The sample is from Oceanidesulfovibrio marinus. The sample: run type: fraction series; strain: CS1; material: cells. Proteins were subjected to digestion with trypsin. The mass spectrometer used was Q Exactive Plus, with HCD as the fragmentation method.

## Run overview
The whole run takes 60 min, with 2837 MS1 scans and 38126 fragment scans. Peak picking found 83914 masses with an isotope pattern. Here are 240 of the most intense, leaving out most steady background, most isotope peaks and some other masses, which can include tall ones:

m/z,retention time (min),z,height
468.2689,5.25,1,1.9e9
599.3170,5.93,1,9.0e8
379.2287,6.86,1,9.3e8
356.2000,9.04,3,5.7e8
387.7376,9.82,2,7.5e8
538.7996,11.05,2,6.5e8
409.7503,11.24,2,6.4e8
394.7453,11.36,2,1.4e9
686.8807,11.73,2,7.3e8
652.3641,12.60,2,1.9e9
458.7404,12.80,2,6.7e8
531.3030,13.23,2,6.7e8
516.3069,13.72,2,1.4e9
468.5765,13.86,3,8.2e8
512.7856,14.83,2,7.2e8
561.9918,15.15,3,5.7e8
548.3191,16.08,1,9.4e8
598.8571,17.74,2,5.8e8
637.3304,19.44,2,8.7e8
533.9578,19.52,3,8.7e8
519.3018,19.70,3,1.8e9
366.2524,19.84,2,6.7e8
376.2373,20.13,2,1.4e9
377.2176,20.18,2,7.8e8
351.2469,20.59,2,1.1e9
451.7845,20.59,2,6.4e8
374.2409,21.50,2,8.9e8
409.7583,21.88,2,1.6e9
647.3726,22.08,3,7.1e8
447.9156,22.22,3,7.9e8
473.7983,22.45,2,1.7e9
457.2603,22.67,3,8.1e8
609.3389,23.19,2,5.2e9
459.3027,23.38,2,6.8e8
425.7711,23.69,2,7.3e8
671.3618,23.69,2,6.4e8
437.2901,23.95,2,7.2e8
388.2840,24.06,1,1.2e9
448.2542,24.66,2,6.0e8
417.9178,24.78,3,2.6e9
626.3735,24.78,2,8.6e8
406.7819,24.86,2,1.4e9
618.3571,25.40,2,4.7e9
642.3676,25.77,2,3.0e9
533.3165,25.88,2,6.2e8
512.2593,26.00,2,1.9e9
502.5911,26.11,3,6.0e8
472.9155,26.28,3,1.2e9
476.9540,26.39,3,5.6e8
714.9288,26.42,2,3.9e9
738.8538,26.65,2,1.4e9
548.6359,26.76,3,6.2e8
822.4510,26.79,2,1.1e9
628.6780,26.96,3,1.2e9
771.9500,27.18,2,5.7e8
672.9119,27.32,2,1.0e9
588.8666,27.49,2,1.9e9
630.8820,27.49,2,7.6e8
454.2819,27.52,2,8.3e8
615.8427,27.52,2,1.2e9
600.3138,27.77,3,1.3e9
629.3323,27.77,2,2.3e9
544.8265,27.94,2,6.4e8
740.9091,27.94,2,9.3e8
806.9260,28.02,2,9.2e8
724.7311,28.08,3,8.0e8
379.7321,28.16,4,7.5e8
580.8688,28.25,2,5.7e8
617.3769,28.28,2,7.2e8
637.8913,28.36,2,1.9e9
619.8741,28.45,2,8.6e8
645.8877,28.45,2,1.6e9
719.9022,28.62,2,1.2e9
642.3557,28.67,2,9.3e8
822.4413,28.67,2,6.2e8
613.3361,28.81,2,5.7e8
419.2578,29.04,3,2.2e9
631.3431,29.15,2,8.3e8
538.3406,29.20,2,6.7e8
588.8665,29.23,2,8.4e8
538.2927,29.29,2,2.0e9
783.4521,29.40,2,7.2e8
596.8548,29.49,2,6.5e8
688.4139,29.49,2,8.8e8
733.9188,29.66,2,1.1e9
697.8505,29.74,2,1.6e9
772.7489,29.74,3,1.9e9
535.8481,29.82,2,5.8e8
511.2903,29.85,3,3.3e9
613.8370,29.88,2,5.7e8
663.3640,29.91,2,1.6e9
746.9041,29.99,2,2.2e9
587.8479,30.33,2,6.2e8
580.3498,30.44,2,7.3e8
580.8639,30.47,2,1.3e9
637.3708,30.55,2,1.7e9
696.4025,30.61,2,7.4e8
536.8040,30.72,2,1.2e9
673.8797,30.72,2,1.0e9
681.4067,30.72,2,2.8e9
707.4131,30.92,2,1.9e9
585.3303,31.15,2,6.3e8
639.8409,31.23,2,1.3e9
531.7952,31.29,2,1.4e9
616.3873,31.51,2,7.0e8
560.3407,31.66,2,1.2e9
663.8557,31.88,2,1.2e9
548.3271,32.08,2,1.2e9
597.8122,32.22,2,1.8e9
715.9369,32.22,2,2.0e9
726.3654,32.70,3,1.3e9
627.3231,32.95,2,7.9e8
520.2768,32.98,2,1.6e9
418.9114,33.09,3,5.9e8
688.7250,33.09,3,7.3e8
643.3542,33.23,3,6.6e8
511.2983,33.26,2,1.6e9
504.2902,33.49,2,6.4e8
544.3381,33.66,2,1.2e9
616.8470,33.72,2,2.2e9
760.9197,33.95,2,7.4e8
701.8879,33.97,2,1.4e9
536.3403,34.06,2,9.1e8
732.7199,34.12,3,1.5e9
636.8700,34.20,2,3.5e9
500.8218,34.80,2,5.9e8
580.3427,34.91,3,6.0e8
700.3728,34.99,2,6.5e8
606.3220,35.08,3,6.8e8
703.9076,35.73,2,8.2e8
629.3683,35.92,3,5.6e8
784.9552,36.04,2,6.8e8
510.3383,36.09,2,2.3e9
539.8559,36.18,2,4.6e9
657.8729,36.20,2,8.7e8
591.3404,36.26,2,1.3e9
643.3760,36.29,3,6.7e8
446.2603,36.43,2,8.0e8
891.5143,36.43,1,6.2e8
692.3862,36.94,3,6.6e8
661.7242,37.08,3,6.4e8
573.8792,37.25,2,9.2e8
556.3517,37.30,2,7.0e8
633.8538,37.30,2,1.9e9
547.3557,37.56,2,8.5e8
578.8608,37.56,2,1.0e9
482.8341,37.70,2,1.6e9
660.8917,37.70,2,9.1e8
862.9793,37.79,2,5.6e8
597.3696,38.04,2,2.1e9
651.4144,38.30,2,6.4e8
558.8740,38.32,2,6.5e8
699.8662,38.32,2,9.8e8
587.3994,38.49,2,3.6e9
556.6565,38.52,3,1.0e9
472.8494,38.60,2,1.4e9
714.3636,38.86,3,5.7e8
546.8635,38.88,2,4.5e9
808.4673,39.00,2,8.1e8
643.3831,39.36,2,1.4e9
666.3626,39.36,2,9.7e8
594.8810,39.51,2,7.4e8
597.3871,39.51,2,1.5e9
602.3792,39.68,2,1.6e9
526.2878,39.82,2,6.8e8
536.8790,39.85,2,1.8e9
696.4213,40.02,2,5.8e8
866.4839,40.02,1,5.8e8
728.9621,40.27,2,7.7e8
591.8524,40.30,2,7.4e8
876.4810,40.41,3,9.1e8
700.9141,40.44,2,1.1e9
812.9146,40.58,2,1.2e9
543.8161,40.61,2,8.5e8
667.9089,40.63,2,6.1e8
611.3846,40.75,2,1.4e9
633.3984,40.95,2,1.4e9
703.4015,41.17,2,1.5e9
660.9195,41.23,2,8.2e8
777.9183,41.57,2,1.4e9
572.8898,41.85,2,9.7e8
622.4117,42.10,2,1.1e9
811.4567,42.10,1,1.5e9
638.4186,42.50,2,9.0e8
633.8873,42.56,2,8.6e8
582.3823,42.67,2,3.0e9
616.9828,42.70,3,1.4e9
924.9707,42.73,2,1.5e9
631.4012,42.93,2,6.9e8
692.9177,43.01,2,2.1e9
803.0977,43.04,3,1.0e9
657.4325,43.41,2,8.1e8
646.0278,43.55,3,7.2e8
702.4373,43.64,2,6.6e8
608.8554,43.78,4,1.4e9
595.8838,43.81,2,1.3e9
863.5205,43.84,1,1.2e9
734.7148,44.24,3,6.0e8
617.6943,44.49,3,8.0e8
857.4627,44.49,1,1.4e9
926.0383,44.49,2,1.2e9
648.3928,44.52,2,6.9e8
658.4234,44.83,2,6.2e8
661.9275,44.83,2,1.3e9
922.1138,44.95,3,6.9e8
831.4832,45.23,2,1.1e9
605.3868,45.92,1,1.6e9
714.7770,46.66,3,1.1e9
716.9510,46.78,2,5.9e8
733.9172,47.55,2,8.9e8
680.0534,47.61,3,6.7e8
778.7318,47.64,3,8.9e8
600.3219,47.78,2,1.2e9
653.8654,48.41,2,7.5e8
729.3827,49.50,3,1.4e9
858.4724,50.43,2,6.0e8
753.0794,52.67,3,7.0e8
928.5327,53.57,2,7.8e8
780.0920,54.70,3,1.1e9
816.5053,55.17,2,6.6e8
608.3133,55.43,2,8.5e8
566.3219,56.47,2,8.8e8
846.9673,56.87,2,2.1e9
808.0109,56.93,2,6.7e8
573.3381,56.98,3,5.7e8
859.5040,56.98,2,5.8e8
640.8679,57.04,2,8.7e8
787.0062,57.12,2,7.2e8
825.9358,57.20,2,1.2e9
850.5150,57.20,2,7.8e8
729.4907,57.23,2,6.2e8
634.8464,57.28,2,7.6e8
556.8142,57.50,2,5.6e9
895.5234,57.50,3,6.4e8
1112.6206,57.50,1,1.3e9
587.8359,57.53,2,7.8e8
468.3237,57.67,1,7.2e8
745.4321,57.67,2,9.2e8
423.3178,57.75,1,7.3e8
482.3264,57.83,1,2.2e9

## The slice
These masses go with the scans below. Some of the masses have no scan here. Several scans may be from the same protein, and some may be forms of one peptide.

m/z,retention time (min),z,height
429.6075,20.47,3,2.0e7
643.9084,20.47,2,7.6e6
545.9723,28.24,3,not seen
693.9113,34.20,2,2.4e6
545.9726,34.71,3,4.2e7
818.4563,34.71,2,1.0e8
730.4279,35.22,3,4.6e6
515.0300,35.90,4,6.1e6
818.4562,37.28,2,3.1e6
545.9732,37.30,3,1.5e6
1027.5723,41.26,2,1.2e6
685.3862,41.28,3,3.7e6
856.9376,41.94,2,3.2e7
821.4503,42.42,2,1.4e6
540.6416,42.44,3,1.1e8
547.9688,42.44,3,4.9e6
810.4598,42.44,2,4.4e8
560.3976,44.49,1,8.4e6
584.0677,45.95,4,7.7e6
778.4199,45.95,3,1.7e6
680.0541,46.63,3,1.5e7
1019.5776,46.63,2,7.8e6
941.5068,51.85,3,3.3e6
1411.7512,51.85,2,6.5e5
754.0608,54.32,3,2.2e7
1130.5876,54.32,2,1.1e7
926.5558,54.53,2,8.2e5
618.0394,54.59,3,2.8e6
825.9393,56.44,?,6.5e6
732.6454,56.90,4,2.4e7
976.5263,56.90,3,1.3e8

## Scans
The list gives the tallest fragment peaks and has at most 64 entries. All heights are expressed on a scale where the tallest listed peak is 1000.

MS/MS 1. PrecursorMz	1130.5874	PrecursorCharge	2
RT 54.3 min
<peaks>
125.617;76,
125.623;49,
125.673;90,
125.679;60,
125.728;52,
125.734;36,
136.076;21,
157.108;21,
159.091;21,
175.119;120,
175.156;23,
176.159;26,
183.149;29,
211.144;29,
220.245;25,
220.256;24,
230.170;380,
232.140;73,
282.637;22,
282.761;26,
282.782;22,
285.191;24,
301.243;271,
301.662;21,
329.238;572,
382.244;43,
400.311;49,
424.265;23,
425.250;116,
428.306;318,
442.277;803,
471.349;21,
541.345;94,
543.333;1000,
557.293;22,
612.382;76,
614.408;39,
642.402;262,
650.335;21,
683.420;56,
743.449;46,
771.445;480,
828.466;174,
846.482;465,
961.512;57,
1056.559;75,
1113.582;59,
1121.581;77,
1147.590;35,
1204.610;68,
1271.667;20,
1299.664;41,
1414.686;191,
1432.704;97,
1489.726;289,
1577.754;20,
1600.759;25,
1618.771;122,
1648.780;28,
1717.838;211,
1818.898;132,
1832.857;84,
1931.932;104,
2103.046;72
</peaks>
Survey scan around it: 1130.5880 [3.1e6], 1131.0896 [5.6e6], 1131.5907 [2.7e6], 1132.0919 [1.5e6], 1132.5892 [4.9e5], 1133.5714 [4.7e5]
Best match: (tmt)-VVDVEGPMGWDYAAVPLGR
Certainty: 0.99
Protein: Bacteriocin (DQK91_03030, A0A6P1ZMJ8)
Annotated peaks:
* 543.33 = b3
* 442.28 = y4
* 329.24 = b1
* 771.45 = b5
* 846.48 = y8
* 230.17 = cleaved tag
* 428.31 = b2
* 1489.73 = y14
* 301.24 = a1
* 642.40 = b4
* 1717.84 = y16
* 1414.69 = b11
* 828.47 = b6
* 1818.90 = b15
* 1618.77 = y15
* 175.12 = y1
* 425.25 = y4-NH3
* 1931.93 = y18
* 1432.70 = y13
* 541.35 = y5
* 1832.86 = y17
* 1121.58 = p-H2O(2+)
* 612.38 = y6
* 1056.56 = b8
* 232.14 = y2
* 1204.61 = y11
* 1113.58 = b9
* 961.51 = y9
* 683.42 = y7
* 400.31 = a2
* 743.45 = a5
* 1299.66 = b10
* 614.41 = a4
* 1147.59 = y10
* 211.14 = internal-PL
* 183.15 = internal-PL-CO
* 1648.78 = b13
* 1600.76 = y15-H2O
* 424.27 = y4-H2O
* 157.11 = y1-H2O
* 159.09 = immonium W
* 136.08 = immonium Y
* 1577.75 = b12
* 1271.67 = a10

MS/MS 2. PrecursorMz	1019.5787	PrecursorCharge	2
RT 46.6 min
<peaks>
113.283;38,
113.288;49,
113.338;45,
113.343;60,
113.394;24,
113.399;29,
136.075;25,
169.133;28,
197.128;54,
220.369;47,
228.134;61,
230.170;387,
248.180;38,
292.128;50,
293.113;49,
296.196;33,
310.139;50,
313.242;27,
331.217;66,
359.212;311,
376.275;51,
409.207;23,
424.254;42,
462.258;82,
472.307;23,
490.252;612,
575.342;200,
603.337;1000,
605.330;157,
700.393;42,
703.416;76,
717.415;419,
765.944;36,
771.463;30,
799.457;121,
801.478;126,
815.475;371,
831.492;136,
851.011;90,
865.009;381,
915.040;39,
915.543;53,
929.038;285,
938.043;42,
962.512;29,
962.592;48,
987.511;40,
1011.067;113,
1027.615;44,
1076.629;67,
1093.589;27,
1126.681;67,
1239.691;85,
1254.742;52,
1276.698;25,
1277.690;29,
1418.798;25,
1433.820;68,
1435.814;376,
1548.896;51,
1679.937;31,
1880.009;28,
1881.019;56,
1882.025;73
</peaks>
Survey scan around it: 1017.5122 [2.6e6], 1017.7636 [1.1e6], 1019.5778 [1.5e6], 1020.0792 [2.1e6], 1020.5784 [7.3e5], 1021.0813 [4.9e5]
Best match: (tmt)-EMLPVYNK(tmt)PVVQY
Certainty: 0.99
Protein: UTP--glucose-1-phosphate uridylyltransferase (galU, A0A6P1ZF85)
Annotated peaks:
* 603.34 = b3
* 490.25 = b2
* 717.42 = b8(2+)
* 230.17 = cleaved tag
* 865.01 = b11(2+)
* 1435.81 = y10
* 815.48 = b10(2+)
* 359.21 = b1
* 929.04 = b12(2+)
* 575.34 = a3
* 605.33 = y5
* 831.49 = internal-PVYNK(tmt)
* 799.46 = b5
* 1011.07 = p-NH3(2+)
* 1239.69 = y8
* 462.26 = a2
* 1433.82 = b8
* 1076.63 = y7
* 331.22 = a1
* 228.13 = internal-VQ
* 197.13 = internal-PV
* 1548.90 = y11
* 292.13 = y2-H2O
* 310.14 = y2
* 293.11 = y2-NH3
* 962.59 = y6
* 424.25 = internal-PVVQ
* 700.39 = b4
* 765.94 = b9(2+)
* 296.20 = internal-PVV
* 1679.94 = y12
* 771.46 = a5
* 962.51 = b6
* 169.13 = internal-PV-CO
* 1418.80 = y10-NH3
* 136.08 = immonium Y
* 409.21 = y3
* 472.31 = internal-NK(tmt)

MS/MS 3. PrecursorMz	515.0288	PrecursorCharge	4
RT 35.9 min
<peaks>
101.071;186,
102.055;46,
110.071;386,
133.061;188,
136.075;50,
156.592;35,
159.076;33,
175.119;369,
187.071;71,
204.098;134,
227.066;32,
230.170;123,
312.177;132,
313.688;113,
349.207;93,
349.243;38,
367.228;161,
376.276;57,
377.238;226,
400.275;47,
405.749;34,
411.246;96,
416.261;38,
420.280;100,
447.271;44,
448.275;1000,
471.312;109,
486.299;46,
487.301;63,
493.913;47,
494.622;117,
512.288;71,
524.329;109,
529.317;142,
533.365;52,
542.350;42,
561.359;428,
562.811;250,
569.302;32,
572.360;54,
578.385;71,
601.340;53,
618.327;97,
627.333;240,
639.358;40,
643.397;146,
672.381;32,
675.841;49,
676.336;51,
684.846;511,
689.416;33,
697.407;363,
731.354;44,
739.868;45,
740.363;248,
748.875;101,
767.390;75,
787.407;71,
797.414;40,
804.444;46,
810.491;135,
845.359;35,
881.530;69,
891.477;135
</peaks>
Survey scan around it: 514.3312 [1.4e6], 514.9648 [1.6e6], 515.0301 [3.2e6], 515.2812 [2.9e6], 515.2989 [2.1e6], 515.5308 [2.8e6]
Best match: (tmt)-FALQDETLRDDLVHR
Certainty: 0.99
Protein: UTP--glucose-1-phosphate uridylyltransferase (galU, A0A6P1ZF85)
Annotated peaks:
* 448.28 = b2
* 684.85 = y11(2+)
* 561.36 = b3
* 110.07 = immonium H
* 175.12 = y1
* 562.81 = y9(2+)
* 740.36 = y12-NH3(2+)
* 627.33 = y10(2+)
* 377.24 = b1
* 101.07 = immonium Q
* 312.18 = y2
* 230.17 = cleaved tag
* 524.33 = y4
* 748.88 = y12(2+)
* 420.28 = a2
* 618.33 = y10-H2O(2+)
* 411.25 = y3
* 767.39 = b11(2+)
* 512.29 = y8(2+)
* 533.37 = a3
* 676.34 = y11-NH3(2+)
* 675.84 = y11-H2O(2+)
* 102.06 = immonium E
* 804.44 = b5
* 739.87 = y12-H2O(2+)
* 639.36 = y5
* 349.24 = a1
* 156.59 = y2(2+)
* 689.42 = b4

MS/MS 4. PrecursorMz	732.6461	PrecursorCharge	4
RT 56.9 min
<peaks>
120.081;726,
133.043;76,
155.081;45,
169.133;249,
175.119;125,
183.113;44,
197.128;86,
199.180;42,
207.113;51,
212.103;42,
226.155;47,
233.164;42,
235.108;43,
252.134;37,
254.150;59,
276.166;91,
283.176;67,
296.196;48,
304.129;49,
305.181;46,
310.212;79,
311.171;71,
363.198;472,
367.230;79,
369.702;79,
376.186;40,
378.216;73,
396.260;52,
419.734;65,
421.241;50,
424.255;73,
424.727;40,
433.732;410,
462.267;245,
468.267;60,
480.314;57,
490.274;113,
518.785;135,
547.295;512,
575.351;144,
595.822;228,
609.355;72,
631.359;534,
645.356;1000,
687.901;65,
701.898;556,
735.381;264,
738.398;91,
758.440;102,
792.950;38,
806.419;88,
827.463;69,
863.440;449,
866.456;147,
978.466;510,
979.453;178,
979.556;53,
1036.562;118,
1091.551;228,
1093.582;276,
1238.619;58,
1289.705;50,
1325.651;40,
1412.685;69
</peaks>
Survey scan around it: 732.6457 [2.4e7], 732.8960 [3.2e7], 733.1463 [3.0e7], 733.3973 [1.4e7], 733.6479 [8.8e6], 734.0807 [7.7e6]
Best match: (tmt)-HLEEQLGGPVLISSFLDGAC(cam)LVSTR
Certainty: 0.99
Protein: Bacteriocin (DQK91_03030, A0A6P1ZMJ8)
Annotated peaks:
* 645.36 = b10(2+)
* 120.08 = immonium F
* 701.90 = b11(2+)
* 547.30 = b8(2+)
* 978.47 = y9
* 363.20 = y3
* 863.44 = y8
* 433.73 = b5(2+)
* 1093.58 = b8
* 735.38 = y6
* 169.13 = internal-PV-CO
* 462.27 = y4
* 595.82 = b9(2+)
* 1091.55 = y10
* 866.46 = b5
* 575.35 = y5
* 518.79 = b7(2+)
* 175.12 = y1
* 1036.56 = b7
* 490.27 = b6(2+)
* 758.44 = b12(2+)
* 276.17 = y2
* 738.40 = b4
* 806.42 = y7
* 197.13 = internal-PV
* 369.70 = b4(2+)
* 310.21 = internal-PVL
* 367.23 = b1
* 133.04 = immonium C(cam)
* 609.36 = b3
* 311.17 = internal-GGPV
* 1412.69 = y13
* 254.15 = internal-GPV
* 1238.62 = y11
* 480.31 = b2
* 207.11 = internal-SF-CO
* 1289.71 = b10
* 305.18 = b3(2+)
* 155.08 = internal-GP
* 235.11 = internal-SF
* 212.10 = internal-GGP
* 424.73 = b5-H2O(2+)
* 1325.65 = y12
* 376.19 = internal-FLD
* 792.95 = b13-H2O(2+)

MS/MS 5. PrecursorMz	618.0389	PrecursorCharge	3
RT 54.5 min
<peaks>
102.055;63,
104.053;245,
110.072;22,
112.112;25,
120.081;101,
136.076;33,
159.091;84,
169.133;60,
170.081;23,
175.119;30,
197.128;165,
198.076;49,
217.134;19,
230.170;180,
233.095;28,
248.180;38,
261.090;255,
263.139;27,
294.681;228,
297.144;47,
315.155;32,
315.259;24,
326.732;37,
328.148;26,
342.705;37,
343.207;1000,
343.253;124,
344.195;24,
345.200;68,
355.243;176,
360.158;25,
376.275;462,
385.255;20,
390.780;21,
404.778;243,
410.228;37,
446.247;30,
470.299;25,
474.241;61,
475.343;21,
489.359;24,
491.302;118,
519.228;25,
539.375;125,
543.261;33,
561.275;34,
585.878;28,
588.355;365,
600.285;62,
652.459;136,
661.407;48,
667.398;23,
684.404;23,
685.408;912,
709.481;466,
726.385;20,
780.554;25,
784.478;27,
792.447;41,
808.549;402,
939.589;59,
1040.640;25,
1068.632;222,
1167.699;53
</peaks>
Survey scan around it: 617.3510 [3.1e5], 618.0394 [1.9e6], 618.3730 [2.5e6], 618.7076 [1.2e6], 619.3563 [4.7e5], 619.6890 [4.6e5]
Best match: (tmt)-LPVIGVMEVPPDK(tmt)
Certainty: 0.99
Protein: UTP--glucose-1-phosphate uridylyltransferase (galU, A0A6P1ZF85)
Annotated peaks:
* 343.21 = y4(2+)
* 685.41 = y4
* 709.48 = b5
* 376.28 = y1
* 808.55 = b6
* 588.36 = y3
* 261.09 = internal-ME
* 104.05 = immonium M
* 294.68 = y3(2+)
* 1068.63 = b8
* 230.17 = cleaved tag
* 197.13 = internal-PV
* 652.46 = b4
* 539.38 = b3
* 343.25 = b1
* 491.30 = y2
* 102.06 = immonium E
* 169.13 = internal-PV-CO
* 939.59 = b7
* 1167.70 = b9
* 233.10 = internal-ME-CO
* 784.48 = y5
* 360.16 = internal-VME
* 1040.64 = a8
* 780.55 = a6
* 315.26 = a1
* 667.40 = y4-H2O

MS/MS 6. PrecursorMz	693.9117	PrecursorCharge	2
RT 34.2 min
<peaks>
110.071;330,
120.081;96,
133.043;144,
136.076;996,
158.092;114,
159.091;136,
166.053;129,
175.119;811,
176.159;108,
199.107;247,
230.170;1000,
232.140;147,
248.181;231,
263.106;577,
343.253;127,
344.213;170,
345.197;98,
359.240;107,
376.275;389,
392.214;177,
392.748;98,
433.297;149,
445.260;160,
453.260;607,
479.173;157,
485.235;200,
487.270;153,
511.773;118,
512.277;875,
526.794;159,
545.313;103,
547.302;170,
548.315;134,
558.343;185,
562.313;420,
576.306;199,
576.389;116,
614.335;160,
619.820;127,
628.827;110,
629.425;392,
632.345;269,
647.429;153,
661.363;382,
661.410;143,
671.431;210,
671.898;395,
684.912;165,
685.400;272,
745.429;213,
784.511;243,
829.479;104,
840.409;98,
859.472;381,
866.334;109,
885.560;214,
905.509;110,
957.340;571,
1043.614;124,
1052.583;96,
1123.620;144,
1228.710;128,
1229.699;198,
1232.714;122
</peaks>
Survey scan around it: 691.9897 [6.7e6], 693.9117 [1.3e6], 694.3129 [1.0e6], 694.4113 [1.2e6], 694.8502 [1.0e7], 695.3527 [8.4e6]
Best match: (tmt)-NTLLLTPTER
Certainty: 0.99
Protein: ADP-heptose synthase (E8L03_01220, A0ABX6ND00)
Annotated peaks:
* 230.17 = cleaved tag
* 175.12 = y1
* 685.40 = p-NH3(2+)
* 784.51 = b5
* 885.56 = b6
* 671.43 = b4
* 485.24 = y4-NH3
* 558.34 = b3
* 344.21 = b1
* 684.91 = p-H2O(2+)
* 445.26 = b2
* 1043.61 = y9
* 158.09 = y1-NH3
* 829.48 = y7

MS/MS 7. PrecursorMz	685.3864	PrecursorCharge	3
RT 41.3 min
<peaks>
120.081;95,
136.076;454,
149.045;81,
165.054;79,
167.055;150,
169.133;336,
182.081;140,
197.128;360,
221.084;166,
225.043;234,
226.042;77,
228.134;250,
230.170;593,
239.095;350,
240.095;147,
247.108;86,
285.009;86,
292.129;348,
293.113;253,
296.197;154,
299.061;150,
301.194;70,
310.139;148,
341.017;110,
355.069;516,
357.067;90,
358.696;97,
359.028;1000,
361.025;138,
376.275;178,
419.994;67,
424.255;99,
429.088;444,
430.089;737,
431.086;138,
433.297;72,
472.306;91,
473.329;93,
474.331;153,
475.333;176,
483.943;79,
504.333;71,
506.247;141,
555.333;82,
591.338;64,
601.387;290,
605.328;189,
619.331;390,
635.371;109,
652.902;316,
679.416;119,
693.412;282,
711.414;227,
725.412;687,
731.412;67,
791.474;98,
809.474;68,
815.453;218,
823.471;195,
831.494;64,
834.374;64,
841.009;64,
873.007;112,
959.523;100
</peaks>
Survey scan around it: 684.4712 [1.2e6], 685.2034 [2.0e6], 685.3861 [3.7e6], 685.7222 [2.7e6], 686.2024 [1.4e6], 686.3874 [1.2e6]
Against scan 2, the neutral mass is about 15.99 Da heavier. The peaks in common include scan 2's y2 and y5. Moved by the same mass, divided by the ion's charge: scan 2's b2 to 506.25, b3 to 619.33, b5 to 815.45, b8(2+) to 725.41, b10(2+) to 823.47.
Best match: (tmt)-EM(ox)LPVYNK(tmt)PVVQY
Certainty: 0.99
Protein: UTP--glucose-1-phosphate uridylyltransferase (galU, A0A6P1ZF85)
Annotated peaks:
* 725.41 = b8(2+)
* 230.17 = cleaved tag
* 136.08 = immonium Y
* 619.33 = b3
* 292.13 = y2-H2O
* 293.11 = y2-NH3
* 815.45 = b5
* 823.47 = b10(2+)
* 605.33 = y5
* 296.20 = internal-PVV
* 310.14 = y2
* 506.25 = b2
* 182.08 = y1
* 873.01 = b11(2+)
* 635.37 = internal-YNK(tmt)
* 424.26 = internal-PVVQ
* 555.33 = b3-CH4SO
* 831.49 = internal-PVYNK(tmt)
* 591.34 = a3

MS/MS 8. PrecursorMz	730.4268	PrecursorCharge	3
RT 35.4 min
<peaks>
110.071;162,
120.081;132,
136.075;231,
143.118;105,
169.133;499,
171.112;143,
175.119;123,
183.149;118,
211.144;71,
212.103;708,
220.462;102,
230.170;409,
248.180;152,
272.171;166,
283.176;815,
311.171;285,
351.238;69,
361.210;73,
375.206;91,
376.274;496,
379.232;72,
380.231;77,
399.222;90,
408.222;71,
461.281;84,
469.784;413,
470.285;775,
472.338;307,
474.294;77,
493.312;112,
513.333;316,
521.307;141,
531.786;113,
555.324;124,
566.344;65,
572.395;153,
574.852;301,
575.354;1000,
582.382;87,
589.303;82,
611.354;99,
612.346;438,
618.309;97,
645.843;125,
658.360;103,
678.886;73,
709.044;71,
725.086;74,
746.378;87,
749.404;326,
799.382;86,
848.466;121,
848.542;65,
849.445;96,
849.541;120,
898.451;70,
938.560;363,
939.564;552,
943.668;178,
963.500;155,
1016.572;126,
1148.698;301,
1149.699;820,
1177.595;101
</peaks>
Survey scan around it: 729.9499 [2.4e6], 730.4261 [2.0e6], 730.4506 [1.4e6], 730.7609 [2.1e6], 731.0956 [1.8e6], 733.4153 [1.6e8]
Best match: (tmt)-SMSTYVQGYPLK(tmt)K(tmt)
Certainty: 0.70
Protein: Bacteriocin (DQK91_03030, A0A6P1ZMJ8), if the peptide is right
Annotated peaks:
* 376.27 = y1
* 230.17 = cleaved tag
* 472.34 = y4(2+)
* 136.08 = immonium Y
* 943.67 = y4
* 618.31 = b4-H2O
* 582.38 = y6(2+)
* 799.38 = b5
* 898.45 = b6

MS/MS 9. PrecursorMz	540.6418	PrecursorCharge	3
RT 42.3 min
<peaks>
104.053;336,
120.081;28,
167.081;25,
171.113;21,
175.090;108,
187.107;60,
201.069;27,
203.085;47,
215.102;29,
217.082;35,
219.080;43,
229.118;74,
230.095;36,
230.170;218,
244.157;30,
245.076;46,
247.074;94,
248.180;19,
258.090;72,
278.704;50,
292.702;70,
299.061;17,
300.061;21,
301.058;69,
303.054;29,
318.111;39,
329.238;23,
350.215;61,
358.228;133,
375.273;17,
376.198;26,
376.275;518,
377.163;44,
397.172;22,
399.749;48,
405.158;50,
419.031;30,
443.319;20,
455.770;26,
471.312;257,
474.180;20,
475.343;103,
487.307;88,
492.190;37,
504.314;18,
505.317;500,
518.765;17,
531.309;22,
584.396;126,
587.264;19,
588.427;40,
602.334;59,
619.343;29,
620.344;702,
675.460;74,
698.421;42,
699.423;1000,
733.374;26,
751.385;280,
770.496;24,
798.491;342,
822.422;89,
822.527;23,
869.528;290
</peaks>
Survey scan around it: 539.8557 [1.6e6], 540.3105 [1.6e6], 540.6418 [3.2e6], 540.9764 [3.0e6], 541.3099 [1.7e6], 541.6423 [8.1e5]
Best match: (tmt)-QLIDVAMDEK(tmt)
Certainty: 0.99
Protein: UTP--glucose-1-phosphate uridylyltransferase (galU, A0A6P1ZF85)
Annotated peaks:
* 699.42 = b4
* 620.34 = y3
* 376.28 = y1
* 505.32 = y2
* 798.49 = b5
* 104.05 = immonium M
* 869.53 = b6
* 751.39 = y4
* 471.31 = b2
* 230.17 = cleaved tag
* 358.23 = b1
* 584.40 = b3
* 175.09 = internal-AM-CO
* 247.07 = internal-MD
* 822.42 = y5
* 487.31 = y2-H2O
* 229.12 = internal-ID
* 187.11 = internal-DV-CO
* 602.33 = y3-H2O
* 203.09 = internal-AM
* 245.08 = internal-DE
* 219.08 = internal-MD-CO
* 318.11 = internal-AMD
* 217.08 = internal-DE-CO
* 244.16 = y2-H2O(2+)
* 215.10 = internal-DV
* 733.37 = y4-H2O
* 376.20 = y4(2+)
* 770.50 = a5
* 171.11 = internal-VA
* 443.32 = a2
* 518.77 = y7(2+)

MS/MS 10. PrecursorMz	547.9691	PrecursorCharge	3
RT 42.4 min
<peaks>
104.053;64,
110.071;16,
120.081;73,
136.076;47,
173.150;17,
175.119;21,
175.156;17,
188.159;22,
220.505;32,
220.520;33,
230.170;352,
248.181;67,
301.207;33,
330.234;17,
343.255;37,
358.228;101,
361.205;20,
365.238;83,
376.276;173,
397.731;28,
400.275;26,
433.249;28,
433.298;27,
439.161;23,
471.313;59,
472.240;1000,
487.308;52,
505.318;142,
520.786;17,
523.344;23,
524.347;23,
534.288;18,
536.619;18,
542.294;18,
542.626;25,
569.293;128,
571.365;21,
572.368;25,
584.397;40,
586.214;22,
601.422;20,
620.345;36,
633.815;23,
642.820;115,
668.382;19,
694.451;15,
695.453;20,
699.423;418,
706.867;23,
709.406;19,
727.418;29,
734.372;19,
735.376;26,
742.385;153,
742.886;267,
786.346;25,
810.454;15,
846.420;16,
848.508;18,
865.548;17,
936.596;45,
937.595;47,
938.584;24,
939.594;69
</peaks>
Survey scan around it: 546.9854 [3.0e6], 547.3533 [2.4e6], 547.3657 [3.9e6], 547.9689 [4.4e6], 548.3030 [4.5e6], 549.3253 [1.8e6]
Relative to scan 9, the neutral mass is about 21.98 Da heavier. The peaks in common include scan 9's b1, b2, b3, b4, y1 and y2.
Best match: (tmt)-QLIDVAMDEK(tmt) and a sodium ion in place of a proton (+21.982 Da), position not fixed by the fragments
Certainty: 0.90
Protein: UTP--glucose-1-phosphate uridylyltransferase (galU, A0A6P1ZF85)
Annotated peaks:
* 472.24 = y6(2+)
* 699.42 = b4
* 230.17 = cleaved tag
* 376.28 = y1
* 505.32 = y2
* 358.23 = b1
* 104.05 = immonium M
* 471.31 = b2
* 487.31 = y2-H2O
* 584.40 = b3
* 542.63 = p-NH3(3+) isotope
* 439.16 = internal-VAMD(na)
* 542.29 = p-NH3(3+)
* 330.23 = a1

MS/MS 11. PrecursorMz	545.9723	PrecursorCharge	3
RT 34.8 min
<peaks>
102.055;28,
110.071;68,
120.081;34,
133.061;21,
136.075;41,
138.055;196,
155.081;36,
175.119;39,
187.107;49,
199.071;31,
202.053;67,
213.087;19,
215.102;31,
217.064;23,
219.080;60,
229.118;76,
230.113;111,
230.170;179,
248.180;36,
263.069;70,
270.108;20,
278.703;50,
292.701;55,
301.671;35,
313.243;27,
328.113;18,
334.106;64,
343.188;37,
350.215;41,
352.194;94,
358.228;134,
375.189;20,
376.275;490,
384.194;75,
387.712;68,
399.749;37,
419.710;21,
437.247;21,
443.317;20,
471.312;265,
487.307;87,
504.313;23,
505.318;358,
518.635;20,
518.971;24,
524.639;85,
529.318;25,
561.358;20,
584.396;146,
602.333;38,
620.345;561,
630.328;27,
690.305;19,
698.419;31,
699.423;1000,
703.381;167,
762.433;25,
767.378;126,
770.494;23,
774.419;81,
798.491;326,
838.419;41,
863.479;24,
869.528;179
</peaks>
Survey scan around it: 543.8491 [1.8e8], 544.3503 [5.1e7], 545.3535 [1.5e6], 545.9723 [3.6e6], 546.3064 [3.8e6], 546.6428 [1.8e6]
Compared with scan 9, the neutral mass is about 15.99 Da heavier. Shared peaks include that scan's b2, b3, b4, b5, b6, y1, y2 and y3. Moved by the same mass, divided by the ion's charge: that scan's y4 to 767.38, y4(2+) to 384.19, y5 to 838.42.
Best match: (tmt)-QLIDVAM(ox)DEK(tmt)
Certainty: 0.99
Protein: UTP--glucose-1-phosphate uridylyltransferase (galU, A0A6P1ZF85)
Annotated peaks:
* 699.42 = b4
* 620.35 = y3
* 376.28 = y1
* 505.32 = y2
* 798.49 = b5
* 471.31 = b2
* 230.17 = cleaved tag
* 869.53 = b6
* 703.38 = y4-CH4SO
* 584.40 = b3
* 358.23 = b1
* 767.38 = y4
* 352.19 = y4-CH4SO(2+)
* 487.31 = y2-H2O
* 524.64 = p-CH4SO(3+)
* 774.42 = y5-CH4SO
* 229.12 = internal-ID
* 384.19 = y4(2+)
* 263.07 = internal-M(ox)D
* 387.71 = y5-CH4SO(2+)
* 334.11 = internal-AM(ox)D
* 219.08 = internal-AM(ox)
* 187.11 = internal-DV-CO
* 838.42 = y5
* 602.33 = y3-H2O
* 301.67 = y3-H2O(2+)
* 215.10 = internal-DV
* 102.06 = immonium E
* 770.49 = a5
* 419.71 = y5(2+)
* 375.19 = y4-H2O(2+)
* 443.32 = a2

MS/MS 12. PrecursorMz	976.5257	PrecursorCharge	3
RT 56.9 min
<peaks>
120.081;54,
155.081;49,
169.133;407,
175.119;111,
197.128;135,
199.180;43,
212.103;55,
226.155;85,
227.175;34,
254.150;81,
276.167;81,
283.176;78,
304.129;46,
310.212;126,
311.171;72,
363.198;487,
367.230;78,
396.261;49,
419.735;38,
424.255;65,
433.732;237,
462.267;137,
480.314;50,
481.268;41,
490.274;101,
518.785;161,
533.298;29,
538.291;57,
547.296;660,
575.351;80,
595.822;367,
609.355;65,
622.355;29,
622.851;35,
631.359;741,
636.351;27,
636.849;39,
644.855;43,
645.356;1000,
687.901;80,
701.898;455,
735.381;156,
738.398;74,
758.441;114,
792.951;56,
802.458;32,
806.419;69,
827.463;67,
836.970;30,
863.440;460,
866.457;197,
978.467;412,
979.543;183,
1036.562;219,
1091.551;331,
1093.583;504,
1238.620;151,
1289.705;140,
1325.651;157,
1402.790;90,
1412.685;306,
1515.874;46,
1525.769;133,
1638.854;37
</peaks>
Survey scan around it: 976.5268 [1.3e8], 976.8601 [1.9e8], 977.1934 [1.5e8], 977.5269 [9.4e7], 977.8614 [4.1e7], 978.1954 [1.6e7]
Same neutral mass as scan 4, in a different charge state and at about the same time. The peaks in common include scan 4's y6, y7, y8, y9, y10, y11, y12 and y13.
Best match: (tmt)-HLEEQLGGPVLISSFLDGAC(cam)LVSTR
Certainty: 0.99
Protein: Bacteriocin (DQK91_03030, A0A6P1ZMJ8)
Annotated peaks:
* 645.36 = b10(2+)
* 547.30 = b8(2+)
* 1093.58 = b8
* 363.20 = y3
* 863.44 = y8
* 701.90 = b11(2+)
* 978.47 = y9
* 169.13 = internal-PV-CO
* 595.82 = b9(2+)
* 1091.55 = y10
* 1412.69 = y13
* 433.73 = b5(2+)
* 1036.56 = b7
* 866.46 = b5
* 979.54 = b6
* 518.79 = b7(2+)
* 1325.65 = y12
* 735.38 = y6
* 1238.62 = y11
* 1289.71 = b10
* 462.27 = y4
* 197.13 = internal-PV
* 1525.77 = y14
* 310.21 = internal-PVL
* 758.44 = b12(2+)
* 175.12 = y1
* 490.27 = b6(2+)
* 1402.79 = b11
* 276.17 = y2
* 254.15 = internal-GPV
* 575.35 = y5
* 367.23 = b1
* 738.40 = b4
* 311.17 = internal-GGPV
* 806.42 = y7
* 609.36 = b3
* 538.29 = b8-H2O(2+)
* 792.95 = b13-H2O(2+)
* 212.10 = internal-GGP
* 120.08 = immonium F
* 480.31 = b2
* 155.08 = internal-GP
* 1515.87 = b12
* 199.18 = internal-LI-CO
* 481.27 = b6-H2O(2+)
* 636.85 = b10-NH3(2+)
* 1638.85 = y15
* 227.18 = internal-LI
* 636.35 = b10-H2O(2+)

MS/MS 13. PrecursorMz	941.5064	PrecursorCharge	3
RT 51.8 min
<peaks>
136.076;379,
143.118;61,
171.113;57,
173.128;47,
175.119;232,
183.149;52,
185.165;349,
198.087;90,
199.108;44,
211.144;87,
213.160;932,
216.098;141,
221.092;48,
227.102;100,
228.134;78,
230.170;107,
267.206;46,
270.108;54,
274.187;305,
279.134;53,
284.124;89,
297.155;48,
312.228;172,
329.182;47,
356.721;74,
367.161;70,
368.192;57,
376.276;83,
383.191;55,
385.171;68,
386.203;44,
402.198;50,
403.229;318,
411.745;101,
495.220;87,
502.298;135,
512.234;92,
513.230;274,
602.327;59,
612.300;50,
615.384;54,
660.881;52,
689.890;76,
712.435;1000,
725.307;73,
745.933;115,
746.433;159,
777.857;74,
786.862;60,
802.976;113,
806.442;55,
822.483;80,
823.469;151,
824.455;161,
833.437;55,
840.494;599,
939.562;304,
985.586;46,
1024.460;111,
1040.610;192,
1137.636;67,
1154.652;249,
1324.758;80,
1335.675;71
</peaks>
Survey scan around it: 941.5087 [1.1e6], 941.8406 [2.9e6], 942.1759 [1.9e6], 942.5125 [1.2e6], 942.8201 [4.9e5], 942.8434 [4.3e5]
Best match: LVVPEGTQPDGLEYGLNTVQPLVEVR
Certainty: 0.99
Protein: Bacteriocin (DQK91_03030, A0A6P1ZMJ8)
Annotated peaks:
* 712.44 = y6
* 213.16 = b2
* 840.49 = y7
* 136.08 = immonium Y
* 185.17 = a2
* 403.23 = y3
* 274.19 = y2
* 939.56 = y8
* 513.23 = internal-PEGTQ
* 1154.65 = y10
* 175.12 = y1
* 1040.61 = y9
* 312.23 = b3
* 824.46 = b8
* 823.47 = y7-NH3
* 216.10 = internal-NT
* 502.30 = y4
* 411.75 = y7-H2O(2+)
* 227.10 = internal-PE
* 512.23 = internal-PDGLE
* 198.09 = internal-NT-H2O
* 284.12 = internal-PEG
* 211.14 = internal-PL
* 1324.76 = y12
* 822.48 = y7-H2O
* 228.13 = internal-LN
* 356.72 = y6(2+)
* 1335.68 = b13
* 385.17 = internal-PEGT
* 143.12 = internal-GL-CO
* 171.11 = internal-GL
* 806.44 = b8-H2O
* 383.19 = internal-VPEG
* 615.38 = y5
* 270.11 = internal-PDG
* 183.15 = internal-PL-CO
* 221.09 = internal-YG
* 329.18 = internal-LNT
* 386.20 = y3-NH3
* 199.11 = internal-PE-CO

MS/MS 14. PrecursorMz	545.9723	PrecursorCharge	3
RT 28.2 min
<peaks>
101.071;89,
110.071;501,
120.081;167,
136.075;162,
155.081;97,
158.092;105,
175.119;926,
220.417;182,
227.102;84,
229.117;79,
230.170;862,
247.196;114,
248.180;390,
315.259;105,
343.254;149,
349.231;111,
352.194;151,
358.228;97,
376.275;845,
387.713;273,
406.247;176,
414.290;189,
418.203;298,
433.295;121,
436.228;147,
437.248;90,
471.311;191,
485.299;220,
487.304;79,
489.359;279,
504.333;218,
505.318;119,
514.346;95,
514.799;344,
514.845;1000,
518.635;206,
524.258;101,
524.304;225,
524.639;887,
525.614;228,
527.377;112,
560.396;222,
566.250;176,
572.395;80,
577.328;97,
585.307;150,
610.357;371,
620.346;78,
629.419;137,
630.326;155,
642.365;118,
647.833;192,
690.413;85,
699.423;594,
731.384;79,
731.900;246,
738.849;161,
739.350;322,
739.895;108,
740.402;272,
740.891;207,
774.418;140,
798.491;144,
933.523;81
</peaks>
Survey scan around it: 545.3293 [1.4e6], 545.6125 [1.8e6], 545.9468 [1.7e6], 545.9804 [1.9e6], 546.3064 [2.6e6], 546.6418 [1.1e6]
Same precursor as scan 11, but 7 min earlier. The peaks in common include that scan's b1, b2, b4, b5, y1, y2 and y3.
Best match: (tmt)-QLIDVAM(ox)DEK(tmt)
Certainty: 0.90
Protein: UTP--glucose-1-phosphate uridylyltransferase (galU, A0A6P1ZF85)
Annotated peaks:
* 524.64 = p-CH4SO(3+)
* 230.17 = cleaved tag
* 376.28 = y1
* 699.42 = b4
* 471.31 = b2
* 798.49 = b5
* 774.42 = y5-CH4SO
* 505.32 = y2
* 358.23 = b1
* 101.07 = immonium Q
* 487.30 = y2-H2O
* 620.35 = y3

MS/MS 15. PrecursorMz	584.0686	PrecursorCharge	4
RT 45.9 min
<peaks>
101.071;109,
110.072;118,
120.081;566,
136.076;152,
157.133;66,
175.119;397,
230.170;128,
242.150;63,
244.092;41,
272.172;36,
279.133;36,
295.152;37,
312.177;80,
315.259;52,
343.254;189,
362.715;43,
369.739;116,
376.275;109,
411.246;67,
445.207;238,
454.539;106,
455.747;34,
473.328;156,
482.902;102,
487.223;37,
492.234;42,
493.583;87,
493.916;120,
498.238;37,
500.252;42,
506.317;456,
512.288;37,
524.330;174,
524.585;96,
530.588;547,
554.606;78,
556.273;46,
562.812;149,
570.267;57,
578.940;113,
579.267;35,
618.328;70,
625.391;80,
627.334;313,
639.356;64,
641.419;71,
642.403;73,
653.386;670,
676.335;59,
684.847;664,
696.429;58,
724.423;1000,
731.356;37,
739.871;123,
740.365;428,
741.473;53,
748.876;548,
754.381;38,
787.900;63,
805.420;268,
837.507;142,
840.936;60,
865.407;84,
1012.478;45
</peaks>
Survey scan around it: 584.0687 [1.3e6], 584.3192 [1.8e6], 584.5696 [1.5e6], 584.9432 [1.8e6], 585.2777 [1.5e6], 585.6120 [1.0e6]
Relative to scan 3, this peptide measures about 276.16 Da heavier. The peaks in common include that scan's y3, y4, y5, y8(2+), y9(2+), y10(2+), y11(2+) and y12(2+). Moved by the same mass: that scan's b1 to 653.39 (b3 here), b2 to 724.42 (b4 here), b3 to 837.51 (b5 here).
Best match: (tmt)-IYFALQDETLRDDLVHR
Certainty: 0.99
Protein: UTP--glucose-1-phosphate uridylyltransferase (galU, A0A6P1ZF85)
Annotated peaks:
* 724.42 = b4
* 653.39 = b3
* 684.85 = y11(2+)
* 120.08 = immonium F
* 748.88 = y12(2+)
* 506.32 = b2
* 740.37 = y12-NH3(2+)
* 175.12 = y1
* 627.33 = y10(2+)
* 805.42 = y13(2+)
* 343.25 = b1
* 524.33 = y4
* 136.08 = immonium Y
* 562.81 = y9(2+)
* 837.51 = b5
* 230.17 = cleaved tag
* 739.87 = y12-H2O(2+)
* 110.07 = immonium H
* 101.07 = immonium Q
* 625.39 = a3
* 312.18 = y2
* 618.33 = y10-H2O(2+)
* 411.25 = y3
* 639.36 = y5
* 242.15 = internal-LQ
* 840.94 = y14(2+)
* 676.34 = y11-NH3(2+)
* 696.43 = a4
* 315.26 = a1
* 244.09 = internal-QD
* 754.38 = y6
* 512.29 = y8(2+)
* 295.15 = y2-NH3
* 455.75 = y7(2+)

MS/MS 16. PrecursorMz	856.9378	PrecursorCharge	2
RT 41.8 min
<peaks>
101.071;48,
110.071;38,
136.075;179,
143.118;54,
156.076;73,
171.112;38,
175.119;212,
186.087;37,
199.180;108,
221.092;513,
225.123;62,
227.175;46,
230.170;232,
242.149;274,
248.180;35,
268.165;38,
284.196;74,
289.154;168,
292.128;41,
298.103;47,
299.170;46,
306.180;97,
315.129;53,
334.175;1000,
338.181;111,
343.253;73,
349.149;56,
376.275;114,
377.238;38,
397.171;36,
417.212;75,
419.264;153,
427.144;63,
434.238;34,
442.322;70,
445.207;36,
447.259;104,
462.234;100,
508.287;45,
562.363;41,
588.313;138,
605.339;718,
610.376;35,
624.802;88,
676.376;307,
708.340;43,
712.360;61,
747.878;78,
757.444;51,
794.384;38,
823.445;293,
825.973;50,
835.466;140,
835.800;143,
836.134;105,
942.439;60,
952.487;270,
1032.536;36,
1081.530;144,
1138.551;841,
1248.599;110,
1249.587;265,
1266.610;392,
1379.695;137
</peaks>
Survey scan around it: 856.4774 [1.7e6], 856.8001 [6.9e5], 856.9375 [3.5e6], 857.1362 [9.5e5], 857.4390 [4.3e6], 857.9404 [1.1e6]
Best match: YGIIQGEEFAPGLYR
Certainty: 0.99
Protein: UTP--glucose-1-phosphate uridylyltransferase (galU, A0A6P1ZF85)
Annotated peaks:
* 334.18 = b3
* 1138.55 = y10
* 605.34 = y5
* 221.09 = b2
* 1266.61 = y11
* 676.38 = y6
* 823.45 = y7
* 242.15 = internal-IQ
* 952.49 = y8
* 1249.59 = y11-NH3
* 175.12 = y1
* 136.08 = immonium Y
* 419.26 = a4
* 1081.53 = y9
* 588.31 = y5-NH3
* 1379.70 = y12
* 338.18 = y2
* 1248.60 = y11-H2O
* 199.18 = internal-II-CO
* 447.26 = b4
* 306.18 = a3
* 624.80 = y11-H2O(2+)
* 284.20 = internal-GII
* 143.12 = internal-GI-CO
* 315.13 = internal-QGE
* 101.07 = immonium Q
* 227.18 = internal-II
* 299.17 = internal-IQG
* 508.29 = y4
* 171.11 = internal-GI
* 268.17 = internal-PGL
* 186.09 = internal-QG
* 445.21 = internal-EFAP
* 434.24 = y3-NH3

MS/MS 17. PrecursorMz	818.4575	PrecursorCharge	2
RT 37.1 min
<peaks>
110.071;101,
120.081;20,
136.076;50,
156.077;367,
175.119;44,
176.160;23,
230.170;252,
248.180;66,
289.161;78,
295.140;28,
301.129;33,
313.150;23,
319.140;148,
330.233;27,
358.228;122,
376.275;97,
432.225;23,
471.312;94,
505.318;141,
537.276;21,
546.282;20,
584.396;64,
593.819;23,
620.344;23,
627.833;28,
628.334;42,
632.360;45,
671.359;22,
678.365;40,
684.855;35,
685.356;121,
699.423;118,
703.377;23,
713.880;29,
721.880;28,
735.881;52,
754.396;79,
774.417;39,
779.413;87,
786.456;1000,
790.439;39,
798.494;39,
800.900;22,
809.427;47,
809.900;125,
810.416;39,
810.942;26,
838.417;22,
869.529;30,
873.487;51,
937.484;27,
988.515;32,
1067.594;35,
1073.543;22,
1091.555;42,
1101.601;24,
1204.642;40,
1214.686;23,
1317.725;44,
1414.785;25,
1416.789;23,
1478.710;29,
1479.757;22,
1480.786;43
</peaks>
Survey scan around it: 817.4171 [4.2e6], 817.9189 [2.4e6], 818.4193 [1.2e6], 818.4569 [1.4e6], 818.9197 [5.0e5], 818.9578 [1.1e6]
Same neutral mass as scan 11, in a different charge state, but 2 min later. Recurring here: that scan's b3, b4, b5, b6, y1, y2, y3 and y5.
Best match: (tmt)-QLIDVAM(ox)DEK(tmt)
Certainty: 0.99
Protein: UTP--glucose-1-phosphate uridylyltransferase (galU, A0A6P1ZF85)
Annotated peaks:
* 786.46 = p-CH4SO(2+)
* 230.17 = cleaved tag
* 505.32 = y2
* 358.23 = b1
* 699.42 = b4
* 376.28 = y1
* 471.31 = b2
* 584.40 = b3
* 873.49 = y6-CH4SO
* 798.49 = b5
* 774.42 = y5-CH4SO
* 1067.59 = b8-CH4SO
* 988.52 = y7-CH4SO
* 869.53 = b6
* 330.23 = a1
* 937.48 = y6
* 1101.60 = y8-CH4SO
* 620.34 = y3
* 703.38 = y4-CH4SO
* 1214.69 = y9-CH4SO
* 838.42 = y5

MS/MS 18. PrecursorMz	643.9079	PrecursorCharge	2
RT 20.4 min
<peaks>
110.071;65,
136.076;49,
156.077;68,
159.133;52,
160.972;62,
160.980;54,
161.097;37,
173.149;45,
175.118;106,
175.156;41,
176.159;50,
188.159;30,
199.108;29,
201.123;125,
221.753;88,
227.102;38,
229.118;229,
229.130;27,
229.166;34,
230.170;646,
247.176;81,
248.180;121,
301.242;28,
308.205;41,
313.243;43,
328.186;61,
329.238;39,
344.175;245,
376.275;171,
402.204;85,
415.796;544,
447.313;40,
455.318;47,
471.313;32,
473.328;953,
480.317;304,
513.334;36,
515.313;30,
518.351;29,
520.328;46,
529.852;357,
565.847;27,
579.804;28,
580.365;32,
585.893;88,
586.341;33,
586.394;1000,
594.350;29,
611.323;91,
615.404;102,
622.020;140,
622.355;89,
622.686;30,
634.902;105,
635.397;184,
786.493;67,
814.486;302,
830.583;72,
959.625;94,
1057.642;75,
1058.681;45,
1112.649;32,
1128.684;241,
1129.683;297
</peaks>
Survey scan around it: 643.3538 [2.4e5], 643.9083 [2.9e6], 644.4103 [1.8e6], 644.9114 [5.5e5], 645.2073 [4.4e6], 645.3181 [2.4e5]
Best match: DLVEK(tmt)PK(tmt)
Certainty: 0.99
Protein: UTP--glucose-1-phosphate uridylyltransferase (galU, A0A6P1ZF85)
Annotated peaks:
* 586.39 = y6(2+)
* 473.33 = y2
* 230.17 = cleaved tag
* 529.85 = y5(2+)
* 480.32 = y4(2+)
* 814.49 = b5
* 229.12 = b2
* 635.40 = p-NH3(2+)
* 376.28 = y1
* 201.12 = a2
* 634.90 = p-H2O(2+)
* 959.63 = y4
* 830.58 = y3
* 786.49 = a5
* 328.19 = b3
* 455.32 = y2-H2O
* 471.31 = y4-H2O(2+)

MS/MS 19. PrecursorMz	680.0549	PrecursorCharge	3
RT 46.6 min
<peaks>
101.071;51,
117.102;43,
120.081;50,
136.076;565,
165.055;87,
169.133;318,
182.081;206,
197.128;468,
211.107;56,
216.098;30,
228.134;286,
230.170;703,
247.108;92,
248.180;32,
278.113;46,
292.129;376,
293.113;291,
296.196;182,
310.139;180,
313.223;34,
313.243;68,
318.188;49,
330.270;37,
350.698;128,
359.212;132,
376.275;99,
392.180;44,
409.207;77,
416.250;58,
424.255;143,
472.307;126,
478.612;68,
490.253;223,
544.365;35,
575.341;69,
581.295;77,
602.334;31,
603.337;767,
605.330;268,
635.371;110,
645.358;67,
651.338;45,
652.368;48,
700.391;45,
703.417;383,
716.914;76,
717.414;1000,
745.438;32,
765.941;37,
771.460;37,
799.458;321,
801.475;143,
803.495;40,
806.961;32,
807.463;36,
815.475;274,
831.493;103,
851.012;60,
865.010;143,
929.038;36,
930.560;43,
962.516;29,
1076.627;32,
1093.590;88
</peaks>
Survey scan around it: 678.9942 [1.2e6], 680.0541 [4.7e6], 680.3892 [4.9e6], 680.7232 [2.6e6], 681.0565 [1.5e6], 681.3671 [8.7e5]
The same neutral mass as scan 2, at another charge and at about the same time. The peaks in common include scan 2's b9(2+), b10(2+), b11(2+), b12(2+), y2, y3, y5 and y7.
Best match: (tmt)-EMLPVYNK(tmt)PVVQY
Certainty: 0.99
Protein: UTP--glucose-1-phosphate uridylyltransferase (galU, A0A6P1ZF85)
Annotated peaks:
* 717.41 = b8(2+)
* 603.34 = b3
* 230.17 = cleaved tag
* 136.08 = immonium Y
* 197.13 = internal-PV
* 292.13 = y2-H2O
* 799.46 = b5
* 169.13 = internal-PV-CO
* 293.11 = y2-NH3
* 228.13 = internal-VQ
* 815.48 = b10(2+)
* 605.33 = y5
* 490.25 = b2
* 182.08 = y1
* 296.20 = internal-PVV
* 310.14 = y2
* 865.01 = b11(2+)
* 424.26 = internal-PVVQ
* 359.21 = b1
* 472.31 = internal-NK(tmt)
* 635.37 = internal-YNK(tmt)
* 831.49 = internal-PVYNK(tmt)
* 409.21 = y3
* 575.34 = a3
* 101.07 = immonium Q
* 278.11 = internal-YN
* 700.39 = b4
* 392.18 = y3-NH3
* 771.46 = a5
* 765.94 = b9(2+)
* 807.46 = b10-NH3(2+) isotope
* 929.04 = b12(2+)
* 1076.63 = y7
* 806.96 = b10-NH3(2+)
* 962.52 = b6

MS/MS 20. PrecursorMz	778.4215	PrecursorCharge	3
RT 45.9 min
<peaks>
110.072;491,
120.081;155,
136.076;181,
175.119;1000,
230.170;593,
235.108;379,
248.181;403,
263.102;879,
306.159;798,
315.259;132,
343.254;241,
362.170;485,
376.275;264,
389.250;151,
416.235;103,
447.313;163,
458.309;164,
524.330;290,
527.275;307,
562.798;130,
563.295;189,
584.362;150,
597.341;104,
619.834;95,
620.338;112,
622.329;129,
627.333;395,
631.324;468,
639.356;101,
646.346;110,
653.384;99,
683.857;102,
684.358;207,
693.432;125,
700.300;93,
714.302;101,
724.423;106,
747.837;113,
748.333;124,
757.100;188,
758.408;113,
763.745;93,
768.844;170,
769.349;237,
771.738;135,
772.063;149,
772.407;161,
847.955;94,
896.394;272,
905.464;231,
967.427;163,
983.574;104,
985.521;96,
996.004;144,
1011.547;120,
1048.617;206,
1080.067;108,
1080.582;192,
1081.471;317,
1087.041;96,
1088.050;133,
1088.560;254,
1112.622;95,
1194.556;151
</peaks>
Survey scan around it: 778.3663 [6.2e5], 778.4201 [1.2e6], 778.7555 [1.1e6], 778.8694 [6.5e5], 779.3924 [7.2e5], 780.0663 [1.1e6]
Same neutral mass as scan 15, in a different charge state and at about the same time. The peaks in common include scan 15's b1, b3, b4, y1, y4, y5 and y10(2+).
Best match: (tmt)-IYFALQDETLRDDLVHR
Certainty: 0.99
Protein: UTP--glucose-1-phosphate uridylyltransferase (galU, A0A6P1ZF85)
Annotated peaks:
* 175.12 = y1
* 230.17 = cleaved tag
* 110.07 = immonium H
* 627.33 = y10(2+)
* 524.33 = y4
* 343.25 = b1
* 905.46 = b13(2+)
* 1080.58 = b7
* 136.08 = immonium Y
* 120.08 = immonium F
* 996.00 = y16(2+)
* 315.26 = a1
* 622.33 = y5-NH3
* 1011.55 = b15(2+)
* 1080.07 = b16(2+)
* 724.42 = b4
* 639.36 = y5
* 653.38 = b3
* 847.96 = b12(2+)

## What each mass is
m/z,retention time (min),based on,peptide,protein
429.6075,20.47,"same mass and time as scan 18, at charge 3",DLVEK(tmt)PK(tmt),galU
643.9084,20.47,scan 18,DLVEK(tmt)PK(tmt),galU
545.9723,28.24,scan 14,(tmt)-QLIDVAM(ox)DEK(tmt),galU
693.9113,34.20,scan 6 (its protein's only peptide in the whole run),(tmt)-NTLLLTPTER,ADP-heptose synthase (A0ABX6ND00) (rests on one peptide)
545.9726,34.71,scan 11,(tmt)-QLIDVAM(ox)DEK(tmt),galU
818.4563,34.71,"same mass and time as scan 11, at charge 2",(tmt)-QLIDVAM(ox)DEK(tmt),galU
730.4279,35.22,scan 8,(tmt)-SMSTYVQGYPLK(tmt)K(tmt) (uncertain),"Bacteriocin (A0A6P1ZMJ8), if the peptide is right"
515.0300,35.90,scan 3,(tmt)-FALQDETLRDDLVHR,galU
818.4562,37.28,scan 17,(tmt)-QLIDVAM(ox)DEK(tmt),galU
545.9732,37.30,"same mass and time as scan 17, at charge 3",(tmt)-QLIDVAM(ox)DEK(tmt),galU
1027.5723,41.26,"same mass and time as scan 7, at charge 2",(tmt)-EM(ox)LPVYNK(tmt)PVVQY,galU
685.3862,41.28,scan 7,(tmt)-EM(ox)LPVYNK(tmt)PVVQY,galU
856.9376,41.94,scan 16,YGIIQGEEFAPGLYR,galU
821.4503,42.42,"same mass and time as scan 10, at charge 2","(tmt)-QLIDVAMDEK(tmt), carrying a sodium ion in place of a proton (+21.982 Da) at an undetermined site",galU
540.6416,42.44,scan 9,(tmt)-QLIDVAMDEK(tmt),galU
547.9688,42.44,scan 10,"(tmt)-QLIDVAMDEK(tmt) plus a sodium ion in place of a proton (+21.982 Da), site not determined",galU
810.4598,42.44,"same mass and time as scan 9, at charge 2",(tmt)-QLIDVAMDEK(tmt),galU
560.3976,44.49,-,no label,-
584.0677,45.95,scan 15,(tmt)-IYFALQDETLRDDLVHR,galU
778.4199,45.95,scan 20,(tmt)-IYFALQDETLRDDLVHR,galU
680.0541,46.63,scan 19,(tmt)-EMLPVYNK(tmt)PVVQY,galU
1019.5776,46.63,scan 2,(tmt)-EMLPVYNK(tmt)PVVQY,galU
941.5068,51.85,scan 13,LVVPEGTQPDGLEYGLNTVQPLVEVR,Bacteriocin (A0A6P1ZMJ8)
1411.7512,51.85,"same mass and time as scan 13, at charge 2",LVVPEGTQPDGLEYGLNTVQPLVEVR,Bacteriocin (A0A6P1ZMJ8)
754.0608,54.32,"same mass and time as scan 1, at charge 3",(tmt)-VVDVEGPMGWDYAAVPLGR,Bacteriocin (A0A6P1ZMJ8)
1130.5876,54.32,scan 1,(tmt)-VVDVEGPMGWDYAAVPLGR,Bacteriocin (A0A6P1ZMJ8)
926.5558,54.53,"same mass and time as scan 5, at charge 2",(tmt)-LPVIGVMEVPPDK(tmt),galU
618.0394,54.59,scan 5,(tmt)-LPVIGVMEVPPDK(tmt),galU
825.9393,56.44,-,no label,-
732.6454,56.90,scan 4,(tmt)-HLEEQLGGPVLISSFLDGAC(cam)LVSTR,Bacteriocin (A0A6P1ZMJ8)
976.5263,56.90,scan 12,(tmt)-HLEEQLGGPVLISSFLDGAC(cam)LVSTR,Bacteriocin (A0A6P1ZMJ8)

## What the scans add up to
- Scans 1, 4, 12 and 13: 3 peptides of Bacteriocin (DQK91_03030, A0A6P1ZMJ8). These scans cover residues 36-80 and 194-218 of its 267 residues. Scan 8 may belong here too.
- Scans 2, 3, 5, 7, 9, 10, 11, 14, 15, 16, 17, 18, 19 and 20: 7 peptides of UTP--glucose-1-phosphate uridylyltransferase (galU, A0A6P1ZF85). These scans cover residues 27-39, 143-165, 169-183, 186-192 and 265-281 of its 289 residues.